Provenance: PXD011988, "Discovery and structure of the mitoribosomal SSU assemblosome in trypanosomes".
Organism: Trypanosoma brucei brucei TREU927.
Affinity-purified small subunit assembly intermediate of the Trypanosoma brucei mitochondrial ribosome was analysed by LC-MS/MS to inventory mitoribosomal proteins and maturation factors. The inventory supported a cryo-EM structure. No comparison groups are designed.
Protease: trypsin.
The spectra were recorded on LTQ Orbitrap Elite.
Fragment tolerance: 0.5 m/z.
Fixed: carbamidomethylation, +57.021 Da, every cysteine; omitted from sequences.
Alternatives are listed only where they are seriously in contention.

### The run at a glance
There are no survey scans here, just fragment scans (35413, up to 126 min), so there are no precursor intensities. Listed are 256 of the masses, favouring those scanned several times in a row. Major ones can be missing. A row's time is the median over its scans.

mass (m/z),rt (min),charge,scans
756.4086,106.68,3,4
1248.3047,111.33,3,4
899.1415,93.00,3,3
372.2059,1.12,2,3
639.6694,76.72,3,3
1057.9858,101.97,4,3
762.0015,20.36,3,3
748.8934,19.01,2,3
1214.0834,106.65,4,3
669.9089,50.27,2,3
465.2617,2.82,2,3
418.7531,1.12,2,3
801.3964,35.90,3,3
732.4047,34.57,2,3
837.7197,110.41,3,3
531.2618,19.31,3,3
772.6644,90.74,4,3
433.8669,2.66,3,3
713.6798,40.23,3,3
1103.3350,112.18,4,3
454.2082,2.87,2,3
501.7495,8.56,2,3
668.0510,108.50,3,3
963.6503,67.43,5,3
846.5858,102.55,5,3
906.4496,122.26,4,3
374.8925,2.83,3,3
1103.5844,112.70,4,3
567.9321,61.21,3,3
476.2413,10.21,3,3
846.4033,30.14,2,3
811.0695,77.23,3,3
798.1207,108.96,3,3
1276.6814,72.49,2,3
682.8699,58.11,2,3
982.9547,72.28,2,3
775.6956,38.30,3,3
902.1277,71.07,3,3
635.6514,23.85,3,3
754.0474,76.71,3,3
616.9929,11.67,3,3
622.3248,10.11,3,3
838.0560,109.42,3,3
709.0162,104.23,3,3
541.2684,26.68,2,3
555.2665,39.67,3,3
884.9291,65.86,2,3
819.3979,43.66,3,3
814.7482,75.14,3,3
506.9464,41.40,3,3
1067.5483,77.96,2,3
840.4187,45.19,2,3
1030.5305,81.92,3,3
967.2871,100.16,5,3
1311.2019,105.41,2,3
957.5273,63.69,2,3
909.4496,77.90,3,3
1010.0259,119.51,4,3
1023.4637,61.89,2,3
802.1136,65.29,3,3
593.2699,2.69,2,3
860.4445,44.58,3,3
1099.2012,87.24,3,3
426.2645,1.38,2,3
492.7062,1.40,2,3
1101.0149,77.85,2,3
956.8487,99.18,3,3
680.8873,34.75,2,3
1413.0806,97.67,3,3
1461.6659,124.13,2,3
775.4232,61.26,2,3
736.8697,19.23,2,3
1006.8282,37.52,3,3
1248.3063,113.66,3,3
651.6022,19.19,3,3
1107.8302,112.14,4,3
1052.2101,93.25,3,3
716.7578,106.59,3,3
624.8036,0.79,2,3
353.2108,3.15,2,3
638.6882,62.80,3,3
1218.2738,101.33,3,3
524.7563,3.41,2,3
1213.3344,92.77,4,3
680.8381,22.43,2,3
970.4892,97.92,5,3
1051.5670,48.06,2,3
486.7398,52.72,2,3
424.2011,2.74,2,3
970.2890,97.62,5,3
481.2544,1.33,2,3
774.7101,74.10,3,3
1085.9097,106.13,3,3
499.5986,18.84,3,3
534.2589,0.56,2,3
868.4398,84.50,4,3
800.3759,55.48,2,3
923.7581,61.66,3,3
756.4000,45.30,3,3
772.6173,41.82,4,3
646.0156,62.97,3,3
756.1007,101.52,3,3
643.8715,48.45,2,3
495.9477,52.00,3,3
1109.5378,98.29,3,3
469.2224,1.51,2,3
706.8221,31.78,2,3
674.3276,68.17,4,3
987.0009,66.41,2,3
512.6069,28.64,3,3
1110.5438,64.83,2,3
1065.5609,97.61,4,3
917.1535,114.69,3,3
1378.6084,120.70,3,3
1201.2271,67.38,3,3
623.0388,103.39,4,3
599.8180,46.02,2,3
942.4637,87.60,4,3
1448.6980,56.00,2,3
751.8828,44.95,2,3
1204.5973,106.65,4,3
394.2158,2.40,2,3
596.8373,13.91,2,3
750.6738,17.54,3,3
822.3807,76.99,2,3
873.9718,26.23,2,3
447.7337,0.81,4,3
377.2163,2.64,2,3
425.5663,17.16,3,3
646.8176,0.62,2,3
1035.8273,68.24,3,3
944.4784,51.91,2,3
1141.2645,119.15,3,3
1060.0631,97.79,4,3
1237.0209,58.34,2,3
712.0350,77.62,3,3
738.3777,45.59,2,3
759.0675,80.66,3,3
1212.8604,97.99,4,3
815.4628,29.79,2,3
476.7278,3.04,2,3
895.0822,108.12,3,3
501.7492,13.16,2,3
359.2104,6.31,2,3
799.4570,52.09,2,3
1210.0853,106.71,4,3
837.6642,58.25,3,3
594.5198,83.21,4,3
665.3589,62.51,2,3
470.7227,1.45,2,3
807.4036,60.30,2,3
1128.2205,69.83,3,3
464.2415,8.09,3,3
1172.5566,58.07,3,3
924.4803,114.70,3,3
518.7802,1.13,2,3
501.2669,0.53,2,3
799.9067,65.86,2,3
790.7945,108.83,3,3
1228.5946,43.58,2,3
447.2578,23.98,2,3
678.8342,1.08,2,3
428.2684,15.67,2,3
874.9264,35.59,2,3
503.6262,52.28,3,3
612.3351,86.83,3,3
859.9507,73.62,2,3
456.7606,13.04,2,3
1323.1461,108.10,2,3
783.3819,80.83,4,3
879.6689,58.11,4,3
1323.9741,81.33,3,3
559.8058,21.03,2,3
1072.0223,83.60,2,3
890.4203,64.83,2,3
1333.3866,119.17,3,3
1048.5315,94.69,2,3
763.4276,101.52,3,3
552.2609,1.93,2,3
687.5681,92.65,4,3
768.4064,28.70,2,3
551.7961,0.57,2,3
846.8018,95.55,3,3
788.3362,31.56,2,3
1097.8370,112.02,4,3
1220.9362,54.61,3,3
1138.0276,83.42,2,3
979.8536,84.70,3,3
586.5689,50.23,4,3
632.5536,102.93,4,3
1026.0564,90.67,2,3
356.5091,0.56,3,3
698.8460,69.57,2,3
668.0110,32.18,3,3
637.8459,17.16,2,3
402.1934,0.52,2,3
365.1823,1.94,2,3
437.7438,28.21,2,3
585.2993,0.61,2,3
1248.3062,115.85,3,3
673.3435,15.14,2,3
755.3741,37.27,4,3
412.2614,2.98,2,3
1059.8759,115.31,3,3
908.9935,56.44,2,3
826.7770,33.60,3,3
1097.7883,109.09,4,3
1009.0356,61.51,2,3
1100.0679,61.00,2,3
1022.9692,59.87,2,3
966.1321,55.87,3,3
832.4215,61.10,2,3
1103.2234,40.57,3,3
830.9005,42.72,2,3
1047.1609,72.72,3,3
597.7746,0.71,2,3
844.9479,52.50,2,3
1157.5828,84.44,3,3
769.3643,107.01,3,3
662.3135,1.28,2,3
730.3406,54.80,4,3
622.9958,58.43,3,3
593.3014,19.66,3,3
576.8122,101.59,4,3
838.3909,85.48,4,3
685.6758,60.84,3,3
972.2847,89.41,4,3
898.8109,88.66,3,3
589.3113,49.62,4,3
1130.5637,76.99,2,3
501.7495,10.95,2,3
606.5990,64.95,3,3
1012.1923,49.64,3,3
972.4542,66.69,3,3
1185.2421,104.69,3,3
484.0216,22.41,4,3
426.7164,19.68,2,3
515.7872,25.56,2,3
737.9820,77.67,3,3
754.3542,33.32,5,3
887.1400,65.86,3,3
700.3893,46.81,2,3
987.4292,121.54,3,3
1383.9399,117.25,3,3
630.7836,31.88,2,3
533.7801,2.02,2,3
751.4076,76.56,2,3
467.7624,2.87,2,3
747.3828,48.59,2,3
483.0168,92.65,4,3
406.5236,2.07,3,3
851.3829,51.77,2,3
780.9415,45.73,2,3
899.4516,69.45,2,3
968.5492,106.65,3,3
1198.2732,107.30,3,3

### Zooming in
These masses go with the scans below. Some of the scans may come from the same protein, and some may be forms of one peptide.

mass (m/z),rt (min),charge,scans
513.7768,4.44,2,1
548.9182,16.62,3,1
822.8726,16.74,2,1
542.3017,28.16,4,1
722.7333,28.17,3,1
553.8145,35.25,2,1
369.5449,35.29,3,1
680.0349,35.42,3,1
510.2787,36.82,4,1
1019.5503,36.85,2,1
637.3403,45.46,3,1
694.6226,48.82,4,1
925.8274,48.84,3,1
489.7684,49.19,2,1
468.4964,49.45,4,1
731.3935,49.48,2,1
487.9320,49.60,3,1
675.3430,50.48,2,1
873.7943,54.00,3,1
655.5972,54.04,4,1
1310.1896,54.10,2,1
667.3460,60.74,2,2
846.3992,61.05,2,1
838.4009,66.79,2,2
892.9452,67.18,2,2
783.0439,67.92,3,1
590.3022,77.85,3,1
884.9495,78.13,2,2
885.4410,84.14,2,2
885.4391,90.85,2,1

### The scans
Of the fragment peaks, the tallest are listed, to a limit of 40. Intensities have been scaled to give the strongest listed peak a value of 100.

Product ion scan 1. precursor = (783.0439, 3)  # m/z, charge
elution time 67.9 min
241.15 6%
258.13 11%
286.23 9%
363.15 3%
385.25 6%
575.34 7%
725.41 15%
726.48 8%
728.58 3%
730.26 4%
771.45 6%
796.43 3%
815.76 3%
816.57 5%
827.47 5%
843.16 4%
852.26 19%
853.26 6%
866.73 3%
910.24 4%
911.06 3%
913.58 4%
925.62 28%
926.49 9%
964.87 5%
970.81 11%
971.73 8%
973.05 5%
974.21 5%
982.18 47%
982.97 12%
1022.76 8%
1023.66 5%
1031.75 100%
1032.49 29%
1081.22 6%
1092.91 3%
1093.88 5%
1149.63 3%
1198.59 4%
Annotation: 258.13 a2 or y2-NH3 | 286.23 b2 | 385.25 b3 | 575.34 y10^2 | 852.26 y7 or y15^2 | 925.62 y16^2 | 973.05 y17-H2O^2 | 982.18 y17^2 | 1031.75 y18^2 | 1081.22 y19^2 | 1149.63 y10 | 1198.59 b10
Shortlist: {"WVVLFEDASEPTVGDEYLQK + a sodium ion in place of a proton (+21.982 Da) (site open)": "40%"}

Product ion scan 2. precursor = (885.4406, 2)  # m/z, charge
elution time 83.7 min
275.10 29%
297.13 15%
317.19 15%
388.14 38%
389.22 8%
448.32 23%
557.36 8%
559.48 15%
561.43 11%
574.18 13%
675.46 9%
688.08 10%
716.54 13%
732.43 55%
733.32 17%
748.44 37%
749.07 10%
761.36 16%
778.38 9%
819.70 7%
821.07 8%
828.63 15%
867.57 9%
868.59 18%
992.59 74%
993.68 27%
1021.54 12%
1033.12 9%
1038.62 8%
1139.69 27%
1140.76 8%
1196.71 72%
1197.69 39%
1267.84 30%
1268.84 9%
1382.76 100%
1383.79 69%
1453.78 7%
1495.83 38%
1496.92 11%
Annotation: 275.10 b2 | 317.19 y3 | 388.14 b3 | 389.22 b3 13C | 448.32 y4 | 557.36 b5-NH3 | 561.43 y5 | 574.18 b5 | 675.46 y6 | 732.43 y7 | 733.32 y7 13C | 748.44 y14^2 | 761.36 b7-NH3 | 778.38 b7 | 828.63 y15^2 | 992.59 y9 | 993.68 y9 13C | 1021.54 b9-NH3 | 1038.62 b9 | 1139.69 y10 | 1140.76 y10 13C | 1196.71 y11 | 1197.69 y11 13C | 1267.84 y12 | 1268.84 y12 13C | 1382.76 y13 | 1383.79 y13 13C | 1453.78 b13 | 1495.83 y14 | 1496.92 y14 13C
Shortlist: {"NCIN[Deamidated]AGFLFGNLMGLK": "98%"}

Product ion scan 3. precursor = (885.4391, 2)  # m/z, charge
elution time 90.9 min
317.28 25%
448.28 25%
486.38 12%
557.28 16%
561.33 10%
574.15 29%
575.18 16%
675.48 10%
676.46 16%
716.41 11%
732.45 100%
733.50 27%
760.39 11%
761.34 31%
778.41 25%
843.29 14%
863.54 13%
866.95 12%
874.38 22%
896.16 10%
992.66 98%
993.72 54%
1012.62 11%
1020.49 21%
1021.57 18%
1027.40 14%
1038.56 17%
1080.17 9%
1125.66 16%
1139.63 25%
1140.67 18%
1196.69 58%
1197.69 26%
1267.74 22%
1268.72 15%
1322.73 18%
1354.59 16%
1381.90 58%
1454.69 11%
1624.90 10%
The same precursor as scan 2, but 7 min later. A modification may sit on another residue here, which would move the fragments between the two sites. The peaks in common include scan 2's y4, y5, y6, y7, y9, y10, y11 and y12.
Annotation: 317.28 y3 | 448.28 y4 | 557.28 b5-NH3 | 561.33 y5 | 574.15 b5 | 675.48 y6 | 732.45 y7 | 733.50 y7 13C | 760.39 b7-H2O | 761.34 b7-NH3 | 778.41 b7 | 874.38 b8-NH3 | 992.66 y9 | 993.72 y9 13C | 1020.49 b9-H2O | 1038.56 b9 | 1139.63 y10 | 1140.67 y10 13C | 1196.69 y11 | 1197.69 y11 13C | 1267.74 y12 | 1268.72 y12 13C | 1322.73 b12 | 1381.90 y13
Shortlist: {"N[Deamidated]CINAGFLFGNLMGLK": "80%", "NCIN[Deamidated]AGFLFGNLMGLK": "15%"}
The doubt is over which residue is modified.

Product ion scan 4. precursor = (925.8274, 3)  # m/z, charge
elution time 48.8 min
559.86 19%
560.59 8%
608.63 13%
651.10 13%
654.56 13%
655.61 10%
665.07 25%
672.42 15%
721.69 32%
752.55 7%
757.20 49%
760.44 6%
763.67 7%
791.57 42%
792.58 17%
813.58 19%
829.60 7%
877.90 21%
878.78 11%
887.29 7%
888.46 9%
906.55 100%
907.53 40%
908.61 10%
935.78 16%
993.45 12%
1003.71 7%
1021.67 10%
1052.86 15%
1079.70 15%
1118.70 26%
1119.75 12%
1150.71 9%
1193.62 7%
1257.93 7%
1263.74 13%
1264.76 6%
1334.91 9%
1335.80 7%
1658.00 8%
Annotation: 559.86 b10^2 | 608.63 b11^2 | 654.56 b6 | 665.07 b12^2 | 672.42 y6 | 721.69 b13^2 | 757.20 b14^2 | 763.67 a7 | 791.57 b7 | 792.58 b7 13C | 813.58 b15^2 | 829.60 y15^2 | 887.29 y16^2 | 888.46 y8-H2O or b8 | 906.55 y8 | 907.53 y8 13C | 935.78 b17^2 | 993.45 y18^2 | 1003.71 b9 | 1021.67 y9 | 1052.86 b19^2 or y19-H2O^2 | 1118.70 b10 | 1119.75 b10 13C | 1150.71 y10 | 1193.62 b22^2 | 1257.93 b23^2 | 1263.74 y11 | 1264.76 y11 13C | 1658.00 y15
Shortlist: {"RLSALLHPDDPILALEDPHPALEDK": "99%"}

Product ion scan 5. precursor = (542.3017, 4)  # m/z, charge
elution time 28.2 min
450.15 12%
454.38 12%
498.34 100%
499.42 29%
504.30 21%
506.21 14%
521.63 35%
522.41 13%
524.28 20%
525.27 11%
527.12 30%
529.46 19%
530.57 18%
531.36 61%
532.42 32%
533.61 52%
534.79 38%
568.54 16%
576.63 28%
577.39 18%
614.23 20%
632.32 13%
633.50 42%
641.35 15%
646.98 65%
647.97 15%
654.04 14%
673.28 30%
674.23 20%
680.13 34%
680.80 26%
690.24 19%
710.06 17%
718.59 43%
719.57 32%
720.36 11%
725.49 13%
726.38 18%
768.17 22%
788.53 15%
Annotation: 531.36 y4 | 632.32 y5 | 633.50 b11^2 | 718.59 b13^2 | 768.17 b14^2 | 788.53 y7
Shortlist: {"KVVITDHNMNLLGVTPMRK": "99%"}

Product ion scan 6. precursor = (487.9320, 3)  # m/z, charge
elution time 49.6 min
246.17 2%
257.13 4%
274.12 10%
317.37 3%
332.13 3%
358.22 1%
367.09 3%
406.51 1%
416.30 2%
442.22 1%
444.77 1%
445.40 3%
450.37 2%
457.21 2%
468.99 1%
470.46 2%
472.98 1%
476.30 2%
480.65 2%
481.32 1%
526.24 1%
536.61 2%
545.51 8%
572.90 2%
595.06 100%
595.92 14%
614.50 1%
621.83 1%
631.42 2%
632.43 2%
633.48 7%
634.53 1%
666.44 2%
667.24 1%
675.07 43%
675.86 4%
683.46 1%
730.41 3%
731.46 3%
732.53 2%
Annotation: 246.17 a2 | 274.12 b2 | 317.37 y6^2 | 367.09 y7^2 | 416.30 y8^2 | 445.40 y4 | 545.51 y10^2 | 595.06 y11^2 | 633.48 y6 | 634.53 y6 13C | 675.07 y12^2 | 730.41 b6
Shortlist: {"LCVEEVVGMLGKK": "99%"}

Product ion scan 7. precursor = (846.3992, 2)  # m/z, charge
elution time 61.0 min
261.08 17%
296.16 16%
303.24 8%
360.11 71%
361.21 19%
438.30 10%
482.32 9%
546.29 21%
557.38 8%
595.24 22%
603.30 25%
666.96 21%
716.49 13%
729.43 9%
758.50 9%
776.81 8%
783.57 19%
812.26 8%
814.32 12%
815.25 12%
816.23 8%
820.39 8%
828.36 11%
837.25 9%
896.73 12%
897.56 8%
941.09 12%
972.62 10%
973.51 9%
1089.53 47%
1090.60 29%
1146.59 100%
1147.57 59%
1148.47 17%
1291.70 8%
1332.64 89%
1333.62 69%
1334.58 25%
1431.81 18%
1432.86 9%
Annotation: 261.08 b2 | 303.24 y2 | 360.11 b3 | 361.21 b3 13C | 546.29 b4 | 595.24 y4 | 603.30 b5 | 666.96 y10^2 | 716.49 y11^2 | 758.50 y5 | 828.36 y6-NH3 | 837.25 parent-H2O^2 | 1089.53 y8 | 1090.60 y8 13C | 1146.59 y9 | 1147.57 y9 13C | 1332.64 y10 | 1333.62 y10 13C | 1431.81 y11 | 1432.86 y11 13C
Shortlist: {"M[Oxidation]LVWGPFSYYEQR": "99%"}

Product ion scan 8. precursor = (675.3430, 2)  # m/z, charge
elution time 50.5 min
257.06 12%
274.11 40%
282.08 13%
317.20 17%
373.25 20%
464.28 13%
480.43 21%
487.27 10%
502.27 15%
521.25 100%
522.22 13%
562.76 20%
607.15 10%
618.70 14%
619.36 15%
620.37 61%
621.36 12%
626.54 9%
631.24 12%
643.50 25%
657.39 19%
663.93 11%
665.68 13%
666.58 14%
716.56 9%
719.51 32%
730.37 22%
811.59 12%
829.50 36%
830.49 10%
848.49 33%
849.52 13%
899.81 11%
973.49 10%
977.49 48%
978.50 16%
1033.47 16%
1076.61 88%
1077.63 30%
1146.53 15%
Against scan 6, this peptide measures about 112.10 Da lighter. Recurring here: that scan's b2 and b6. Shifted by that mass: that scan's y6 to 521.25 (y5 here).
Annotation: 274.11 b2 | 317.20 y3 | 373.25 b3 | 464.28 y4 | 480.43 y9-H2O^2 | 502.27 b4 | 521.25 y5 | 522.22 y5 13C | 620.37 y6 | 621.36 y6 13C | 631.24 b5 | 666.58 parent-H2O^2 | 719.51 y7 | 730.37 b6 | 829.50 b7 | 848.49 y8 | 849.52 y8 13C | 977.49 y9 | 978.50 y9 13C | 1033.47 b9 | 1076.61 y10 | 1077.63 y10 13C | 1146.53 b10
Shortlist: {"LCVEEVVGM[Oxidation]LGK": "99%"}

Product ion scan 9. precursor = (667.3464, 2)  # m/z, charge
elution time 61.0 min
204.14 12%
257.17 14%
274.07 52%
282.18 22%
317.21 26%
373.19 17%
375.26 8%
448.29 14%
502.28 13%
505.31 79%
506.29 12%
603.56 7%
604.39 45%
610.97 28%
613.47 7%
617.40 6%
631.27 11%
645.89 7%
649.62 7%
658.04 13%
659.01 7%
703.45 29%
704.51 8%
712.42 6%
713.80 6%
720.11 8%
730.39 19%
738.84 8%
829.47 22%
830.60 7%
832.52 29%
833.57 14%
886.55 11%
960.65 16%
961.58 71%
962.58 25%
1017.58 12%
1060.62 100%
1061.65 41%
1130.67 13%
Against scan 8, this peptide measures about 15.99 Da lighter. Shared peaks include that scan's b2, b3, b4, b5, b6, b7 and y3. Shifted by that mass: scan 8's b9 to 1017.58, b10 to 1130.67, y4 to 448.29, y5 to 505.31, y6 to 604.39.
Annotation: 204.14 y2 | 257.17 b2-NH3 | 274.07 b2 | 317.21 y3 | 373.19 b3 | 448.29 y4 | 502.28 b4 | 505.31 y5 | 506.29 y5 13C | 604.39 y6 | 610.97 y11^2 | 613.47 b5-H2O | 631.27 b5 | 703.45 y7 | 704.51 y7 13C | 712.42 b6-H2O | 730.39 b6 | 829.47 b7 | 830.60 b7 13C | 832.52 y8 | 833.57 y8 13C | 886.55 b8 | 961.58 y9 | 962.58 y9 13C | 1017.58 b9 | 1060.62 y10 | 1061.65 y10 13C | 1130.67 b10
Shortlist: {"LCVEEVVGMLGK": "99%"}

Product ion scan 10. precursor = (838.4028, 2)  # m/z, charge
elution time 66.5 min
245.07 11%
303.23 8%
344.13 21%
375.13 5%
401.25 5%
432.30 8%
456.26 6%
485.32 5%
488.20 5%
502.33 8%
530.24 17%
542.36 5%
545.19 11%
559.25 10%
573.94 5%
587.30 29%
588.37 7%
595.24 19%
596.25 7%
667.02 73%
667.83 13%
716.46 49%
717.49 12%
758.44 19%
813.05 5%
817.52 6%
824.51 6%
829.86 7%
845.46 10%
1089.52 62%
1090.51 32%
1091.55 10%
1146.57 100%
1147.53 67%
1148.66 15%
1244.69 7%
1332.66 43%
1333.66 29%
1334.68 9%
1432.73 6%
Compared with scan 7, the neutral mass is about 15.99 Da lighter. The peaks in common include scan 7's y2, y4, y5, y8, y9, y10, y10^2 and y11^2. Moved by the same mass: scan 7's b2 to 245.07, b3 to 344.13, b4 to 530.24, b5 to 587.30.
Annotation: 245.07 b2 | 303.23 y2 | 344.13 b3 | 432.30 y3 | 502.33 a4 | 530.24 b4 | 545.19 y8^2 | 559.25 a5 | 573.94 y9^2 | 587.30 b5 | 588.37 b5 13C | 595.24 y4 | 596.25 y4 13C | 667.02 y10^2 | 716.46 y11^2 | 758.44 y5 | 845.46 y6 | 1089.52 y8 | 1090.51 y8 13C | 1146.57 y9 | 1147.53 y9 13C | 1244.69 b10 | 1332.66 y10 | 1333.66 y10 13C
Shortlist: {"MLVWGPFSYYEQR": "99%"}

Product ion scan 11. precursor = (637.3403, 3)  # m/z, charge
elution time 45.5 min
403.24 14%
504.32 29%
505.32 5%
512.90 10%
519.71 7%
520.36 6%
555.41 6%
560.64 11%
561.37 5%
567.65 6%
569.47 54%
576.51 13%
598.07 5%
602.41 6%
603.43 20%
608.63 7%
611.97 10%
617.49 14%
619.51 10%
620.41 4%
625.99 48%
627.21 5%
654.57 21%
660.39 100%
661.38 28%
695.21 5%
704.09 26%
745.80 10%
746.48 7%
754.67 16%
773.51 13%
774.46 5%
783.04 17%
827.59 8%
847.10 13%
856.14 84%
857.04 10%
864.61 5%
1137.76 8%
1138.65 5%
Annotation: 403.24 y3 | 504.32 y4 | 505.32 y4 13C | 512.90 b9^2 | 569.47 b10^2 | 603.43 y5 | 625.99 b11^2 | 654.57 b12^2 | 660.39 y6 | 661.38 y6 13C | 704.09 b13^2 | 754.67 b14^2 | 773.51 y7 | 774.46 y7 13C | 856.14 y15^2 | 1137.76 b10 | 1138.65 b10 13C
Shortlist: {"VVITDHNMNLLGVTPMR": "90%"}

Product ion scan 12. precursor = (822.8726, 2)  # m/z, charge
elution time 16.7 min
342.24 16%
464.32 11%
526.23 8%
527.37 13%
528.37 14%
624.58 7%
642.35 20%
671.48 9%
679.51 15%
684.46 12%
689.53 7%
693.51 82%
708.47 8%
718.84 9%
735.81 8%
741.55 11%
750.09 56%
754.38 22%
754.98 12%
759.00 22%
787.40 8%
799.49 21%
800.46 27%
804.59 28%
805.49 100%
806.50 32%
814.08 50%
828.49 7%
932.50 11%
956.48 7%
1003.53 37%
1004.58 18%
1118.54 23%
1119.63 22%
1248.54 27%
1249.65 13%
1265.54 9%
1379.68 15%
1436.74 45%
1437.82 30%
Annotation: 526.23 y4 | 527.37 b5 | 624.58 y10-H2O^2 | 642.35 b6 | 671.48 y5-H2O | 689.53 y5 | 693.51 b12^2 | 718.84 y12^2 | 750.09 b13^2 | 754.38 y13^2 | 799.49 y6-H2O | 800.46 y6-NH3 | 814.08 parent-H2O^2 | 828.49 b8 | 932.50 y7 | 956.48 b9 | 1003.53 y8 | 1004.58 y8 13C | 1118.54 y9 | 1248.54 b11 | 1249.65 b11 13C | 1265.54 y10 | 1379.68 y11 | 1436.74 y12 | 1437.82 y12 13C
Shortlist: {"HAGNFDADQYEHLK": "99%"}

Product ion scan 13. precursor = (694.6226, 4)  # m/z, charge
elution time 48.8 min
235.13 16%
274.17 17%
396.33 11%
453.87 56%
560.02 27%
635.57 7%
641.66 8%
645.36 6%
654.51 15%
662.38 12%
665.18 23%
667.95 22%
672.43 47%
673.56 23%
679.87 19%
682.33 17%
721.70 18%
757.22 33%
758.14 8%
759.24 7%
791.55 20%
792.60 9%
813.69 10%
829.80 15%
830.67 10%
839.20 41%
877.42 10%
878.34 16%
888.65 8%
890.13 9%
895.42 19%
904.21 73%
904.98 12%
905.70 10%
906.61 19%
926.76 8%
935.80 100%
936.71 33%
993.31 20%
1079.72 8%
The same neutral mass as scan 4, at another charge and at about the same time. Recurring here: scan 4's b13^2, b14^2, b15^2, b17^2, y6, y8, y15^2 and y18^2.
Annotation: 396.33 b7^2 | 453.87 y8^2 | 560.02 b10^2 | 654.51 b6 | 665.18 b12^2 | 667.95 y12^2 | 672.43 y6 | 673.56 y6 13C | 721.70 b13^2 | 757.22 b14^2 | 791.55 b7 | 792.60 b7 13C | 813.69 b15^2 | 829.80 y15^2 | 839.20 b23^3 | 877.42 b24^3 | 888.65 b8 | 906.61 y8 | 926.76 b17-H2O^2 | 935.80 b17^2 | 993.31 y18^2
Shortlist: {"RLSALLHPDDPILALEDPHPALEDK": "99%"}

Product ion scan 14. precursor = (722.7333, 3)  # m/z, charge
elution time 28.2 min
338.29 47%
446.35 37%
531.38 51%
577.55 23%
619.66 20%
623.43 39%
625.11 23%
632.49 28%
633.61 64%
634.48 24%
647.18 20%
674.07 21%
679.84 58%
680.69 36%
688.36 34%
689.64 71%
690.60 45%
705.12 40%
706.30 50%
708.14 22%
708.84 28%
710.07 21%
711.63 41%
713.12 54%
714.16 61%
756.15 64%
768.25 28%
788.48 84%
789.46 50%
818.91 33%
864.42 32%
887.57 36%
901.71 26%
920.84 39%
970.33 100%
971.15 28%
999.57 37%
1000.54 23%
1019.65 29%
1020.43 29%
The same neutral mass as scan 5, at another charge and at about the same time. Shared peaks include that scan's b11^2, b14^2, y4, y5 and y7.
Annotation: 531.38 y4 | 632.49 y5 | 633.61 b11^2 | 647.18 y17^3 | 674.07 b18^3 or y18-H2O^3 | 756.15 y13^2 | 768.25 b14^2 | 788.48 y7 | 789.46 y7 13C | 818.91 b15^2 | 864.42 y15^2 | 901.71 y8 | 920.84 y16^2 | 970.33 y17^2 | 1019.65 y18^2
Shortlist: {"KVVITDHNMNLLGVTPMRK": "99%"}

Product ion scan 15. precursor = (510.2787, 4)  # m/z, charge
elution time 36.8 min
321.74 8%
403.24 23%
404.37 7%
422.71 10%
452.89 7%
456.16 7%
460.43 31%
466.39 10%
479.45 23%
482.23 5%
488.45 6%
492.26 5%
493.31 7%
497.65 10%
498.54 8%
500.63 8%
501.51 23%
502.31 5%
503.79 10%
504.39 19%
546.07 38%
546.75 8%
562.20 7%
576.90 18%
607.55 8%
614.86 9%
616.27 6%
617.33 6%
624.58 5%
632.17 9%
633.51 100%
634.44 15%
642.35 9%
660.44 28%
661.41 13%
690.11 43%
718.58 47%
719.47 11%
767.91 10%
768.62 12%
Against scan 11, this peptide measures about 128.09 Da heavier. Shared peaks include scan 11's y3, y4 and y6. Shifted by that mass, divided by the ion's charge: that scan's b9^2 to 576.90 (b10^2 here), b10^2 to 633.51 (b11^2 here), b11^2 to 690.11 (b12^2 here), b12^2 to 718.58 (b13^2 here), b13^2 to 767.91 (b14^2 here).
Annotation: 403.24 y3 | 404.37 y3 13C | 460.43 b12^3 | 504.39 y4 | 546.07 b15^3 | 576.90 b10^2 | 633.51 b11^2 | 642.35 y6-H2O | 660.44 y6 | 661.41 y6 13C | 690.11 b12^2 | 718.58 b13^2 | 767.91 b14^2
Shortlist: {"KVVITDHNMNLLGVTPMR": "90%"}

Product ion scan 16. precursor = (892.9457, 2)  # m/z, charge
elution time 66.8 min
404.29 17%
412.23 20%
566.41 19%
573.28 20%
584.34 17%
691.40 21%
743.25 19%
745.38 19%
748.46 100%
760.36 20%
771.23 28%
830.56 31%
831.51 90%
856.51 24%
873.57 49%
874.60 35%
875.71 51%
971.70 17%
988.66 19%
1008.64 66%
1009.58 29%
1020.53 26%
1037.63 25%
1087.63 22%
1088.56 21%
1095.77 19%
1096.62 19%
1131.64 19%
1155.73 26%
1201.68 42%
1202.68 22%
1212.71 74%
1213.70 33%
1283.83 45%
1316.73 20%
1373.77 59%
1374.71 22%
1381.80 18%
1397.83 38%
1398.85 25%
Annotation: 573.28 b5 | 691.40 y6 | 748.46 y7 | 760.36 b7-NH3 | 1008.64 y9 | 1009.58 y9 13C | 1020.53 b9-NH3 | 1037.63 b9 | 1155.73 y10 | 1212.71 y11 | 1213.70 y11 13C | 1283.83 y12 | 1397.83 y13 | 1398.85 y13 13C
Shortlist: {"NCINAGFLFGNLM[Oxidation]GLK": "90%"}

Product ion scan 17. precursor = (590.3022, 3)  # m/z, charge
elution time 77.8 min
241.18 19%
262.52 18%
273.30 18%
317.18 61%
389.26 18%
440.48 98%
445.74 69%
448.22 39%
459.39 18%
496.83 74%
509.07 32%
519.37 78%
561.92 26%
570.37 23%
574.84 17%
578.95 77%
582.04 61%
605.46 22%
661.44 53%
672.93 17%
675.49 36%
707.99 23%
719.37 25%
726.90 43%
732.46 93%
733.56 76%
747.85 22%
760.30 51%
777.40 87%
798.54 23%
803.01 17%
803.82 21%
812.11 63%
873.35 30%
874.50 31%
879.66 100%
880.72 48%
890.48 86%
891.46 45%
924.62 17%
Compared with scan 2, the neutral mass is about 0.98 Da lighter. The peaks in common include scan 2's y3, y4, y6 and y7.
Annotation: 317.18 y3 | 389.26 b7^2 | 440.48 y8^2 | 445.74 b8^2 | 448.22 y4 | 496.83 y9^2 | 519.37 b9^2 | 570.37 y10^2 | 661.44 b12^2 | 675.49 y6 | 726.90 b13^2 | 732.46 y7 | 747.85 y14^2 | 777.40 b7 | 803.01 b15-H2O^2 | 812.11 b15^2 | 879.66 y8 | 880.72 y8 13C | 890.48 b8 | 891.46 b8 13C
Shortlist: {"NCINAGFLFGNLMGLK": "99%"}

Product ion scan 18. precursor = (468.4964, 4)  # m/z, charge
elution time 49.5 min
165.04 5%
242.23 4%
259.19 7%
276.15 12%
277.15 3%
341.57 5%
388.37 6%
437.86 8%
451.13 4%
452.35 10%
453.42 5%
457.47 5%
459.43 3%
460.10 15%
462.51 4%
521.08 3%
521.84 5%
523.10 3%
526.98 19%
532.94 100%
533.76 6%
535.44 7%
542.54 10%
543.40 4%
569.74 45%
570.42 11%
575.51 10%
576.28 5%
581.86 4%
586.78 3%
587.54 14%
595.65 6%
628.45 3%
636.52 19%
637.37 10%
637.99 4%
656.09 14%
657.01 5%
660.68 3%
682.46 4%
Annotation: 276.15 b2 | 388.37 y3 | 457.47 b7^2 | 521.84 b8^2 | 532.94 y12^3 | 535.44 y4 | 575.51 y13^3 | 587.54 y9^2 | 656.09 y10^2 | 682.46 y5
Shortlist: {"FQWVHSQEFFFLKK": "99%"}

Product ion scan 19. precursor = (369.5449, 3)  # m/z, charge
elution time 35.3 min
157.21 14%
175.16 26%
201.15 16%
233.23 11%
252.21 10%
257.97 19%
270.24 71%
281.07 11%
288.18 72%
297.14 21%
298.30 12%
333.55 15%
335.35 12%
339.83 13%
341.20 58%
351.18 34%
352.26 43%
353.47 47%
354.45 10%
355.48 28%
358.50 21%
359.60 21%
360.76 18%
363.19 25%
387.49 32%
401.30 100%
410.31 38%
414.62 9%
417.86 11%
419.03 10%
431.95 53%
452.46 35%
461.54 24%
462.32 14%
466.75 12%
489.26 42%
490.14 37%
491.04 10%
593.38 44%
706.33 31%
Annotation: 157.21 y1-H2O or b3-H2O^2 | 175.16 y1 | 201.15 y3^2 | 257.97 y4^2 | 270.24 y2-H2O | 288.18 y2 | 297.14 b5^2 | 401.30 y3 | 410.31 b7^2 | 466.75 b8^2 | 593.38 b5 | 706.33 b6
Shortlist: {"KSDFDLLLR": "99%"}

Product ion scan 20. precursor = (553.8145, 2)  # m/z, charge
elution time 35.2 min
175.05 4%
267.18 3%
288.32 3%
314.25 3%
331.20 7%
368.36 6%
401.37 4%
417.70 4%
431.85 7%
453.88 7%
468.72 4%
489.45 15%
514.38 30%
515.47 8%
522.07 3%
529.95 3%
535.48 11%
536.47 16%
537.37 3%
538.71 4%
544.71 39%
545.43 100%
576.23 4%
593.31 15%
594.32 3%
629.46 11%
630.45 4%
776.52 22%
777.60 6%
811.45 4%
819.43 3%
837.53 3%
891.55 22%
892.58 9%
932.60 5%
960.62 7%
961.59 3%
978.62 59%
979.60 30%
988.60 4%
Same neutral mass as scan 19, at another charge and at about the same time. The peaks in common include scan 19's b5, y1, y2 and y3.
Annotation: 175.05 y1 | 288.32 y2 | 314.25 b3-NH3 | 331.20 b3 | 401.37 y3 | 514.38 y4 | 515.47 y4 13C | 544.71 parent-H2O^2 | 576.23 b5-NH3 | 593.31 b5 | 594.32 b5 13C | 629.46 y5 | 630.45 y5 13C | 776.52 y6 | 777.60 y6 13C | 819.43 b7 | 891.55 y7 | 892.58 y7 13C | 932.60 b8 | 960.62 y8-H2O | 978.62 y8 | 979.60 y8 13C
Shortlist: {"KSDFDLLLR": "99%"}

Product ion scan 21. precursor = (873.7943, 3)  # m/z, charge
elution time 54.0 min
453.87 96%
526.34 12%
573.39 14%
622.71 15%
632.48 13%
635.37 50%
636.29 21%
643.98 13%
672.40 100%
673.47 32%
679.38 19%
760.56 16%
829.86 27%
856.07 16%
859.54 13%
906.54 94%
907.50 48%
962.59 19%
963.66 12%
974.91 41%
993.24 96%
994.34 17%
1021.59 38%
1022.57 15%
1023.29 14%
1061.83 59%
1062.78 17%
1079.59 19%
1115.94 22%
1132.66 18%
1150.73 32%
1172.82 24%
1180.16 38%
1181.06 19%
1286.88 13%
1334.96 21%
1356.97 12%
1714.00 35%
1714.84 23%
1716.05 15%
Compared with scan 4, the neutral mass is about 156.10 Da lighter. The peaks in common include that scan's y6, y8, y9, y10, y15^2 and y18^2. Moved by the same mass, divided by the ion's charge: scan 4's b7 to 635.37 (b6 here), b10 to 962.59 (b9 here), b14^2 to 679.38 (b13^2 here).
Annotation: 453.87 y8^2 | 632.48 y11^2 | 635.37 b6 | 636.29 b6 13C | 672.40 y6 | 673.47 y6 13C | 679.38 b13^2 | 829.86 y15^2 | 906.54 y8 | 907.50 y8 13C | 962.59 b9 | 963.66 b9 13C | 974.91 b18^2 | 993.24 y18^2 | 1021.59 y9 | 1022.57 y9 13C | 1023.29 b19^2 | 1061.83 y19^2 | 1132.66 y10-H2O | 1150.73 y10 | 1172.82 b11 | 1356.97 b13 | 1714.00 b16 | 1714.84 b16 13C
Shortlist: {"LSALLHPDDPILALEDPHPALEDK": "90%"}

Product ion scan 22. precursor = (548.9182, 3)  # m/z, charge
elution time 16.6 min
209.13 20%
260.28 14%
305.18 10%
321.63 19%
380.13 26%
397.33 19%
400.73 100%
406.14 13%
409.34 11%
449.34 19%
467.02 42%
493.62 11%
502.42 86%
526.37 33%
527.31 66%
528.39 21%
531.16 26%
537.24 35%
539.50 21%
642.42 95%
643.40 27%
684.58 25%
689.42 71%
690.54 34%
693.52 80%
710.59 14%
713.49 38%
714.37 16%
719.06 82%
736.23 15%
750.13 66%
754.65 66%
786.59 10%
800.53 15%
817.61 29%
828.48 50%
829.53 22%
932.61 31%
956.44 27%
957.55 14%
Same neutral mass as scan 12, at another charge and at about the same time. Shared peaks include that scan's b9, b12^2, b13^2, y4, y5, y7, y12^2 and y13^2.
Annotation: 209.13 b2 | 260.28 y2 | 321.63 b6^2 | 380.13 b4 | 397.33 y3 | 409.34 y6^2 | 467.02 y7^2 | 502.42 y8^2 | 526.37 y4 | 527.31 b5 | 528.39 b5 13C | 642.42 b6 | 643.40 b6 13C | 684.58 b12-H2O^2 | 689.42 y5 | 693.52 b12^2 | 713.49 b7 | 714.37 b7 13C | 719.06 y12^2 | 750.13 b13^2 | 754.65 y13^2 | 800.53 y6-NH3 | 817.61 y6 | 828.48 b8 | 829.53 b8 13C | 932.61 y7 | 956.44 b9 | 957.55 b9 13C
Shortlist: {"HAGNFDADQYEHLK": "99%"}

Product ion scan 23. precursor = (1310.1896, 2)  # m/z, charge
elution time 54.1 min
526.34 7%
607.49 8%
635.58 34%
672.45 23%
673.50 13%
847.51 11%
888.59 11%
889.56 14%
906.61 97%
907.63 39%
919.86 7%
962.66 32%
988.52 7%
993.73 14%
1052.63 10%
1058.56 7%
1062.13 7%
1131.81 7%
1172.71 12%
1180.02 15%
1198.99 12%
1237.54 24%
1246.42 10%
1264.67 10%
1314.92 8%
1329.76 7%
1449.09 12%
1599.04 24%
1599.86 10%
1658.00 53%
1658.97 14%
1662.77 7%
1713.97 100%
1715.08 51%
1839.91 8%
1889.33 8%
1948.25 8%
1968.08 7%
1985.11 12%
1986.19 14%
Same neutral mass as scan 21, in a different charge state and at about the same time. Recurring here: scan 21's b6, b9, b11, b16, y6 and y8.
Annotation: 607.49 a6 | 635.58 b6 | 672.45 y6 | 673.50 y6 13C | 847.51 b8 | 888.59 y8-H2O | 889.56 y8-NH3 | 906.61 y8 | 907.63 y8 13C | 962.66 b9 | 1052.63 y19-H2O^2 | 1058.56 b20^2 | 1172.71 b11 | 1180.02 b22^2 | 1237.54 b23^2 | 1599.04 b15 | 1599.86 b15 13C | 1658.00 y15 | 1658.97 y15 13C | 1713.97 b16 | 1715.08 b16 13C | 1948.25 b18 | 1968.08 y18-NH3 | 1985.11 y18 | 1986.19 y18 13C
Shortlist: {"LSALLHPDDPILALEDPHPALEDK": "90%"}

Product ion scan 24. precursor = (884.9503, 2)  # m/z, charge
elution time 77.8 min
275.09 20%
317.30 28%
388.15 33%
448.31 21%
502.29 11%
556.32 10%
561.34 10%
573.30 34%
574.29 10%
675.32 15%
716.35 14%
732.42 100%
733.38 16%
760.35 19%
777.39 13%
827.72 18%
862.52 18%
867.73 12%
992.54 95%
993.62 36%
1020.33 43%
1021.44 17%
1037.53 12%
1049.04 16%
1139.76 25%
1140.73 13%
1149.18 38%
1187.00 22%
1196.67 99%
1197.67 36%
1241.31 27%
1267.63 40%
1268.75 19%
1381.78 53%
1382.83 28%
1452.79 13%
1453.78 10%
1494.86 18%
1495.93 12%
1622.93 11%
Same neutral mass as scan 17, in a different charge state and at about the same time. The peaks in common include that scan's b7, y3, y4, y6 and y7.
Annotation: 275.09 b2 | 317.30 y3 | 388.15 b3 | 448.31 y4 | 502.29 b4 | 556.32 b5-NH3 | 561.34 y5 | 573.30 b5 | 574.29 b5 13C | 675.32 y6 | 732.42 y7 | 733.38 y7 13C | 760.35 b7-NH3 | 777.39 b7 | 862.52 y8-NH3 | 992.54 y9 | 993.62 y9 13C | 1037.53 b9 | 1139.76 y10 | 1140.73 y10 13C | 1196.67 y11 | 1197.67 y11 13C | 1267.63 y12 | 1268.75 y12 13C | 1381.78 y13 | 1382.83 y13 13C | 1452.79 b13 | 1453.78 b13 13C | 1494.86 y14 | 1495.93 y14 13C | 1622.93 b15
Shortlist: {"NCINAGFLFGNLMGLK": "99%"}

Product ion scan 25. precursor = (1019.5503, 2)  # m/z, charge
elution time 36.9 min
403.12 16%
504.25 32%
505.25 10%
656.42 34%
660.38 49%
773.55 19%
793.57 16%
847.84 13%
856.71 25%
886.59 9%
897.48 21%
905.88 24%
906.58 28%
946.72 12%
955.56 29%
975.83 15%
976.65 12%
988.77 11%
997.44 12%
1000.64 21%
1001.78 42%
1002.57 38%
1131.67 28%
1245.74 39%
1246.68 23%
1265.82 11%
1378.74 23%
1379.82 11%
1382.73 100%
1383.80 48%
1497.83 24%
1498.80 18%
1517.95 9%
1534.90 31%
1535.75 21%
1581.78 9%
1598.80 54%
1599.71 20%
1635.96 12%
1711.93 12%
Same neutral mass as scan 15, in a different charge state and at about the same time. Shared peaks include scan 15's y3, y4 and y6.
Annotation: 403.12 y3 | 504.25 y4 | 505.25 y4 13C | 656.42 b6 | 660.38 y6 | 773.55 y7 | 793.57 b7 | 856.71 y15^2 | 886.59 y8 | 905.88 y16^2 | 946.72 y17-H2O^2 | 955.56 y17^2 | 1000.64 y9 | 1131.67 y10 | 1245.74 y11 | 1246.68 y11 13C | 1265.82 b11 | 1378.74 b12 | 1379.82 b12 13C | 1382.73 y12 | 1383.80 y12 13C | 1497.83 y13 | 1498.80 y13 13C | 1534.90 b14 | 1535.75 b14 13C | 1581.78 y14-NH3 | 1598.80 y14 | 1599.71 y14 13C | 1635.96 b15 | 1711.93 y15
Shortlist: {"KVVITDHNMNLLGVTPMR": "99%"}

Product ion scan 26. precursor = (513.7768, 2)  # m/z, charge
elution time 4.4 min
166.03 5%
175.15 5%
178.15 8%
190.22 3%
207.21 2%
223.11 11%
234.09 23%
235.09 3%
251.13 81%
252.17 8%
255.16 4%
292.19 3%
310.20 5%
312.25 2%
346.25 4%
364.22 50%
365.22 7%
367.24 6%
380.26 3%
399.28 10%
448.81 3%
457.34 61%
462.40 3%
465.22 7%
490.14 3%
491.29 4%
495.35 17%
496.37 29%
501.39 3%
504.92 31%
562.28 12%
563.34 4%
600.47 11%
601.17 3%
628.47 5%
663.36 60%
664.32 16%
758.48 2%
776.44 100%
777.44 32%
Annotation: 175.15 y1 | 223.11 a2 | 251.13 b2 | 312.25 y2 | 346.25 b3-H2O | 364.22 b3 | 365.22 b3 13C | 399.28 y3 | 457.34 y7^2 | 465.22 b4 | 504.92 parent-H2O^2 | 562.28 y4 | 563.34 y4 13C | 600.47 a5 | 628.47 b5 | 663.36 y5 | 664.32 y5 13C | 758.48 y6-H2O | 776.44 y6 | 777.44 y6 13C
Shortlist: {"LHITYSHR": "99%"}

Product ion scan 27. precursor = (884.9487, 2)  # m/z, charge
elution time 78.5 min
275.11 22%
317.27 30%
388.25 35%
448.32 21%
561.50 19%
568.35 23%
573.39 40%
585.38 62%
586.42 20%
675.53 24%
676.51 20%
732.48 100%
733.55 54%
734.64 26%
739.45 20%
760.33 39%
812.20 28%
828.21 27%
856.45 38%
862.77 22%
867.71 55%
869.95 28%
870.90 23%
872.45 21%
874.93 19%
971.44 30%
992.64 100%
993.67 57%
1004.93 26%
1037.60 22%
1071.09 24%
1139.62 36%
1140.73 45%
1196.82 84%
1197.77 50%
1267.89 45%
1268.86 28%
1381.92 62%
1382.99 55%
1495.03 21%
Same neutral mass as scan 17, at another charge. Recurring here: that scan's y3, y4, y6 and y7.
Annotation: 275.11 b2 | 317.27 y3 | 388.25 b3 | 448.32 y4 | 561.50 y5 | 573.39 b5 | 675.53 y6 | 732.48 y7 | 733.55 y7 13C | 760.33 b7-NH3 | 828.21 y15^2 | 872.45 b8-H2O | 992.64 y9 | 993.67 y9 13C | 1037.60 b9 | 1139.62 y10 | 1196.82 y11 | 1197.77 y11 13C | 1267.89 y12 | 1268.86 y12 13C | 1381.92 y13 | 1382.99 y13 13C | 1495.03 y14
Shortlist: {"NCINAGFLFGNLMGLK": "99%"}

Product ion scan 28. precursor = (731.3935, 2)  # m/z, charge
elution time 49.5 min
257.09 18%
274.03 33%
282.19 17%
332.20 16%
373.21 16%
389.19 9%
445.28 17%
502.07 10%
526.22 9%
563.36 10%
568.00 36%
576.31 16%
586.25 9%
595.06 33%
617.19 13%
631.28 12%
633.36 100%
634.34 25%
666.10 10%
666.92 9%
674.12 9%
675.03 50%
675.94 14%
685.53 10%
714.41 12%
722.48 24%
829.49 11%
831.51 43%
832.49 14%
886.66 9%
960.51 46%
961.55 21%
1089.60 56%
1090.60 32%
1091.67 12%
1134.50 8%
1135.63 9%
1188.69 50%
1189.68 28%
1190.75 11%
Same neutral mass as scan 6, at another charge and at about the same time. The peaks in common include scan 6's b2, y4, y6, y11^2 and y12^2.
Annotation: 257.09 y2-H2O or b2-NH3 | 274.03 b2 | 332.20 y3 | 373.21 b3 | 445.28 y4 | 576.31 y5 | 595.06 y11^2 | 631.28 b5 | 633.36 y6 | 634.34 y6 13C | 675.03 y12^2 | 714.41 y7-H2O | 722.48 parent-H2O^2 | 829.49 b7 | 831.51 y8 | 832.49 y8 13C | 960.51 y9 | 961.55 y9 13C | 1089.60 y10 | 1090.60 y10 13C | 1188.69 y11 | 1189.68 y11 13C
Shortlist: {"LCVEEVVGMLGKK": "99%"}

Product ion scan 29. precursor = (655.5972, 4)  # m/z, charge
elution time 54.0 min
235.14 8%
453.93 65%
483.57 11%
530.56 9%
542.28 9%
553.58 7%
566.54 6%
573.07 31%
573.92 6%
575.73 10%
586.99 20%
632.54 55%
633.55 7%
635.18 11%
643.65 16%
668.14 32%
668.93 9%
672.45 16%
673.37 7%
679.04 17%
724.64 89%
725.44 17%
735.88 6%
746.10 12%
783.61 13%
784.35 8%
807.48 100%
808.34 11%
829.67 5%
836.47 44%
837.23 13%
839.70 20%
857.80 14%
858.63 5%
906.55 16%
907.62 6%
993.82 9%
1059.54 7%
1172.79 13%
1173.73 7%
Same neutral mass as scan 21, at another charge and at about the same time. Recurring here: scan 21's b11, b13^2, y6, y8, y8^2 and y11^2.
Annotation: 453.93 y8^2 | 483.57 y13^3 | 530.56 b10^2 | 553.58 y15^3 | 575.73 y10^2 or y5 | 586.99 b11^2 | 632.54 y11^2 | 643.65 b12^2 | 668.14 y12^2 | 672.45 y6 | 673.37 y6 13C | 679.04 b13^2 | 724.64 y13^2 | 735.88 b14^2 | 746.10 y20^3 | 783.61 y21^3 | 807.48 y22^3 | 836.47 y23^3 | 857.80 b16^2 | 906.55 y8 | 907.62 y8 13C | 1059.54 b10 | 1172.79 b11 | 1173.73 b11 13C
Shortlist: {"LSALLHPDDPILALEDPHPALEDK": "99%"}

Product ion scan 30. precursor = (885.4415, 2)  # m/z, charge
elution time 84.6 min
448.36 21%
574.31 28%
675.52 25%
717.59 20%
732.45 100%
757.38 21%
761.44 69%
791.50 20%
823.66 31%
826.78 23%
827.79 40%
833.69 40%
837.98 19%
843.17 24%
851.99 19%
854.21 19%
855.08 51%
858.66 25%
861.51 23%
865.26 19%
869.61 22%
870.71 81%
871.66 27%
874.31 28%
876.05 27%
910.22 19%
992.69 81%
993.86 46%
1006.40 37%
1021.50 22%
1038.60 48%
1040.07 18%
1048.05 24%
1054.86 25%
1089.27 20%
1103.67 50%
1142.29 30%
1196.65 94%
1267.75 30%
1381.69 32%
Same precursor as scan 2. A modification may sit on another residue here, which would move the fragments between the two sites. Shared peaks include scan 2's b5, b9, y4, y6, y7, y9, y11 and y12.
Annotation: 448.36 y4 | 574.31 b5 | 675.52 y6 | 732.45 y7 | 761.44 b7-NH3 | 827.79 y15^2 | 874.31 b8-NH3 | 992.69 y9 | 993.86 y9 13C | 1021.50 b9-NH3 | 1038.60 b9 | 1196.65 y11 | 1267.75 y12 | 1381.69 y13
Shortlist: {"N[Deamidated]CINAGFLFGNLMGLK": "75%", "NCIN[Deamidated]AGFLFGNLMGLK": "20%"}
The doubt is over which residue is modified.

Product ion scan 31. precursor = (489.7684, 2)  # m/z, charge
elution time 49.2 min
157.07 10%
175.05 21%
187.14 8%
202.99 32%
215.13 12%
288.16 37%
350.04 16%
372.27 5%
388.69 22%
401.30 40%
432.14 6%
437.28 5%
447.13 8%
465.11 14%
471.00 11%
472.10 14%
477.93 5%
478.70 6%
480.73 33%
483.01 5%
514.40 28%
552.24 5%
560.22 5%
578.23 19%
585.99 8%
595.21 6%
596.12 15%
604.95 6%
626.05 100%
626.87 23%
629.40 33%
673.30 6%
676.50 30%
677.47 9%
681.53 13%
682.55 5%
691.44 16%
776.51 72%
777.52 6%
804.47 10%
Against scan 19, this peptide measures about 128.09 Da lighter. Shared peaks include that scan's y2 and y3. Shifted by that mass: that scan's b5 to 465.11 (b4 here), b6 to 578.23 (b5 here).
Annotation: 157.07 y1-H2O | 175.05 a2 or y1 | 202.99 b2 | 288.16 y2 | 350.04 b3 | 388.69 y6^2 | 401.30 y3 | 447.13 b4-H2O | 465.11 b4 | 480.73 parent-H2O^2 | 514.40 y4 | 560.22 b5-H2O | 578.23 b5 | 629.40 y5 | 673.30 b6-H2O | 691.44 b6 | 776.51 y6 | 777.52 y6 13C | 804.47 b7
Shortlist: {"SDFDLLLR": "99%"}

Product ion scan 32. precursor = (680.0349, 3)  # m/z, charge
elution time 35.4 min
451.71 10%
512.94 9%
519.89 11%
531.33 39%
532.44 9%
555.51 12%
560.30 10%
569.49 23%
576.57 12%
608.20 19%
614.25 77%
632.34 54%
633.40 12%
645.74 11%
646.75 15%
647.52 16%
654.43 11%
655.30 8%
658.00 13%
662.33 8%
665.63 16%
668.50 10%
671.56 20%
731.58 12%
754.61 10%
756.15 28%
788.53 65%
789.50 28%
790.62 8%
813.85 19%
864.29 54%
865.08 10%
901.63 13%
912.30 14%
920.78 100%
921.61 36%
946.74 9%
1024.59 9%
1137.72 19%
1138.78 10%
Relative to scan 11, this peptide measures about 128.08 Da heavier. Recurring here: scan 11's b9^2, b10, b10^2, b12^2 and b14^2. Moved by the same mass: that scan's y3 to 531.33 (y4 here), y4 to 632.34 (y5 here), y5 to 731.58 (y6 here), y6 to 788.53 (y7 here), y7 to 901.63 (y8 here).
Annotation: 512.94 b9^2 | 531.33 y4 | 532.44 y4 13C | 569.49 b10^2 | 576.57 y15^3 | 614.25 y16^3 | 632.34 y5 | 633.40 y5 13C | 654.43 b12^2 | 665.63 b6 | 731.58 y6 | 754.61 b14^2 | 756.15 y13^2 | 788.53 y7 | 789.50 y7 13C | 813.85 y14^2 | 864.29 y15^2 | 901.63 y8 | 920.78 y16^2 | 946.74 b17^2 | 1024.59 b9 | 1137.72 b10 | 1138.78 b10 13C
Shortlist: {"VVITDHNMNLLGVTPMRK": "99%"}

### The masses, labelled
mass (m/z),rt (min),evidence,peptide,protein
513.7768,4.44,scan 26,LHITYSHR,Tb06.4M18.120
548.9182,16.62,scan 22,HAGNFDADQYEHLK,Tb06.4M18.120
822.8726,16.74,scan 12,HAGNFDADQYEHLK,Tb06.4M18.120
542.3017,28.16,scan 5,KVVITDHNMNLLGVTPMRK,Tb06.4M18.120
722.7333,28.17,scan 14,KVVITDHNMNLLGVTPMRK,Tb06.4M18.120
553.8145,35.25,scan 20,KSDFDLLLR,Tb06.4M18.120
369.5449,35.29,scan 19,KSDFDLLLR,Tb06.4M18.120
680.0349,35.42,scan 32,VVITDHNMNLLGVTPMRK,Tb06.4M18.120
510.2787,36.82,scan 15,KVVITDHNMNLLGVTPMR,Tb06.4M18.120
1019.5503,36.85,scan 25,KVVITDHNMNLLGVTPMR,Tb06.4M18.120
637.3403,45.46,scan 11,VVITDHNMNLLGVTPMR,Tb06.4M18.120
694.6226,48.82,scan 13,RLSALLHPDDPILALEDPHPALEDK,Tb06.4M18.120
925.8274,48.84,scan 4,RLSALLHPDDPILALEDPHPALEDK,Tb06.4M18.120
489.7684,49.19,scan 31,SDFDLLLR,Tb06.4M18.120
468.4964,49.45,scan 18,FQWVHSQEFFFLKK,Tb06.4M18.120
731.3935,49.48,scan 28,LCVEEVVGMLGKK,Tb06.4M18.120
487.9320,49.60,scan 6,LCVEEVVGMLGKK,Tb06.4M18.120
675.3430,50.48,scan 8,LCVEEVVGM[Oxidation]LGK,Tb06.4M18.120
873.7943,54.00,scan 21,LSALLHPDDPILALEDPHPALEDK,Tb06.4M18.120
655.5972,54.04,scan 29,LSALLHPDDPILALEDPHPALEDK,Tb06.4M18.120
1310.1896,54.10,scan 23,LSALLHPDDPILALEDPHPALEDK,Tb06.4M18.120
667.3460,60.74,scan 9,LCVEEVVGMLGK,Tb06.4M18.120
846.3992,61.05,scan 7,M[Oxidation]LVWGPFSYYEQR,Tb06.4M18.120
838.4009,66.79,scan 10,MLVWGPFSYYEQR,Tb06.4M18.120
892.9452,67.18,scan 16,NCINAGFLFGNLM[Oxidation]GLK,Tb06.4M18.120
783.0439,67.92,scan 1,"WVVLFEDASEPTVGDEYLQK, carrying a sodium ion in place of a proton (+21.982 Da) at an undetermined site (only a guess)","Tb06.4M18.120, if the peptide is right"
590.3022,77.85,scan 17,NCINAGFLFGNLMGLK,Tb06.4M18.120
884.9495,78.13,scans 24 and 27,NCINAGFLFGNLMGLK,Tb06.4M18.120
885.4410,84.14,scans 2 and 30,NCIN[Deamidated]AGFLFGNLMGLK,Tb06.4M18.120
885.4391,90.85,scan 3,N[Deamidated]CINAGFLFGNLMGLK (site uncertain),Tb06.4M18.120

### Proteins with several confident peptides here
- Scans 2, 3, 4, 5, 6, 7, 8, 9, 10, 11, 12, 13, 14, 15, 16, 17, 18, 19, 20, 21, 22, 23, 24, 25, 26, 27, 28, 29, 30, 31 and 32: 15 peptides of AMP-dependent synthetase/ligase domain-containing protein (Tb06.4M18.120, Q584V5). These scans cover residues 209-253, 256-304 and 356-390 of its 523 residues. Scan 1 may belong here too.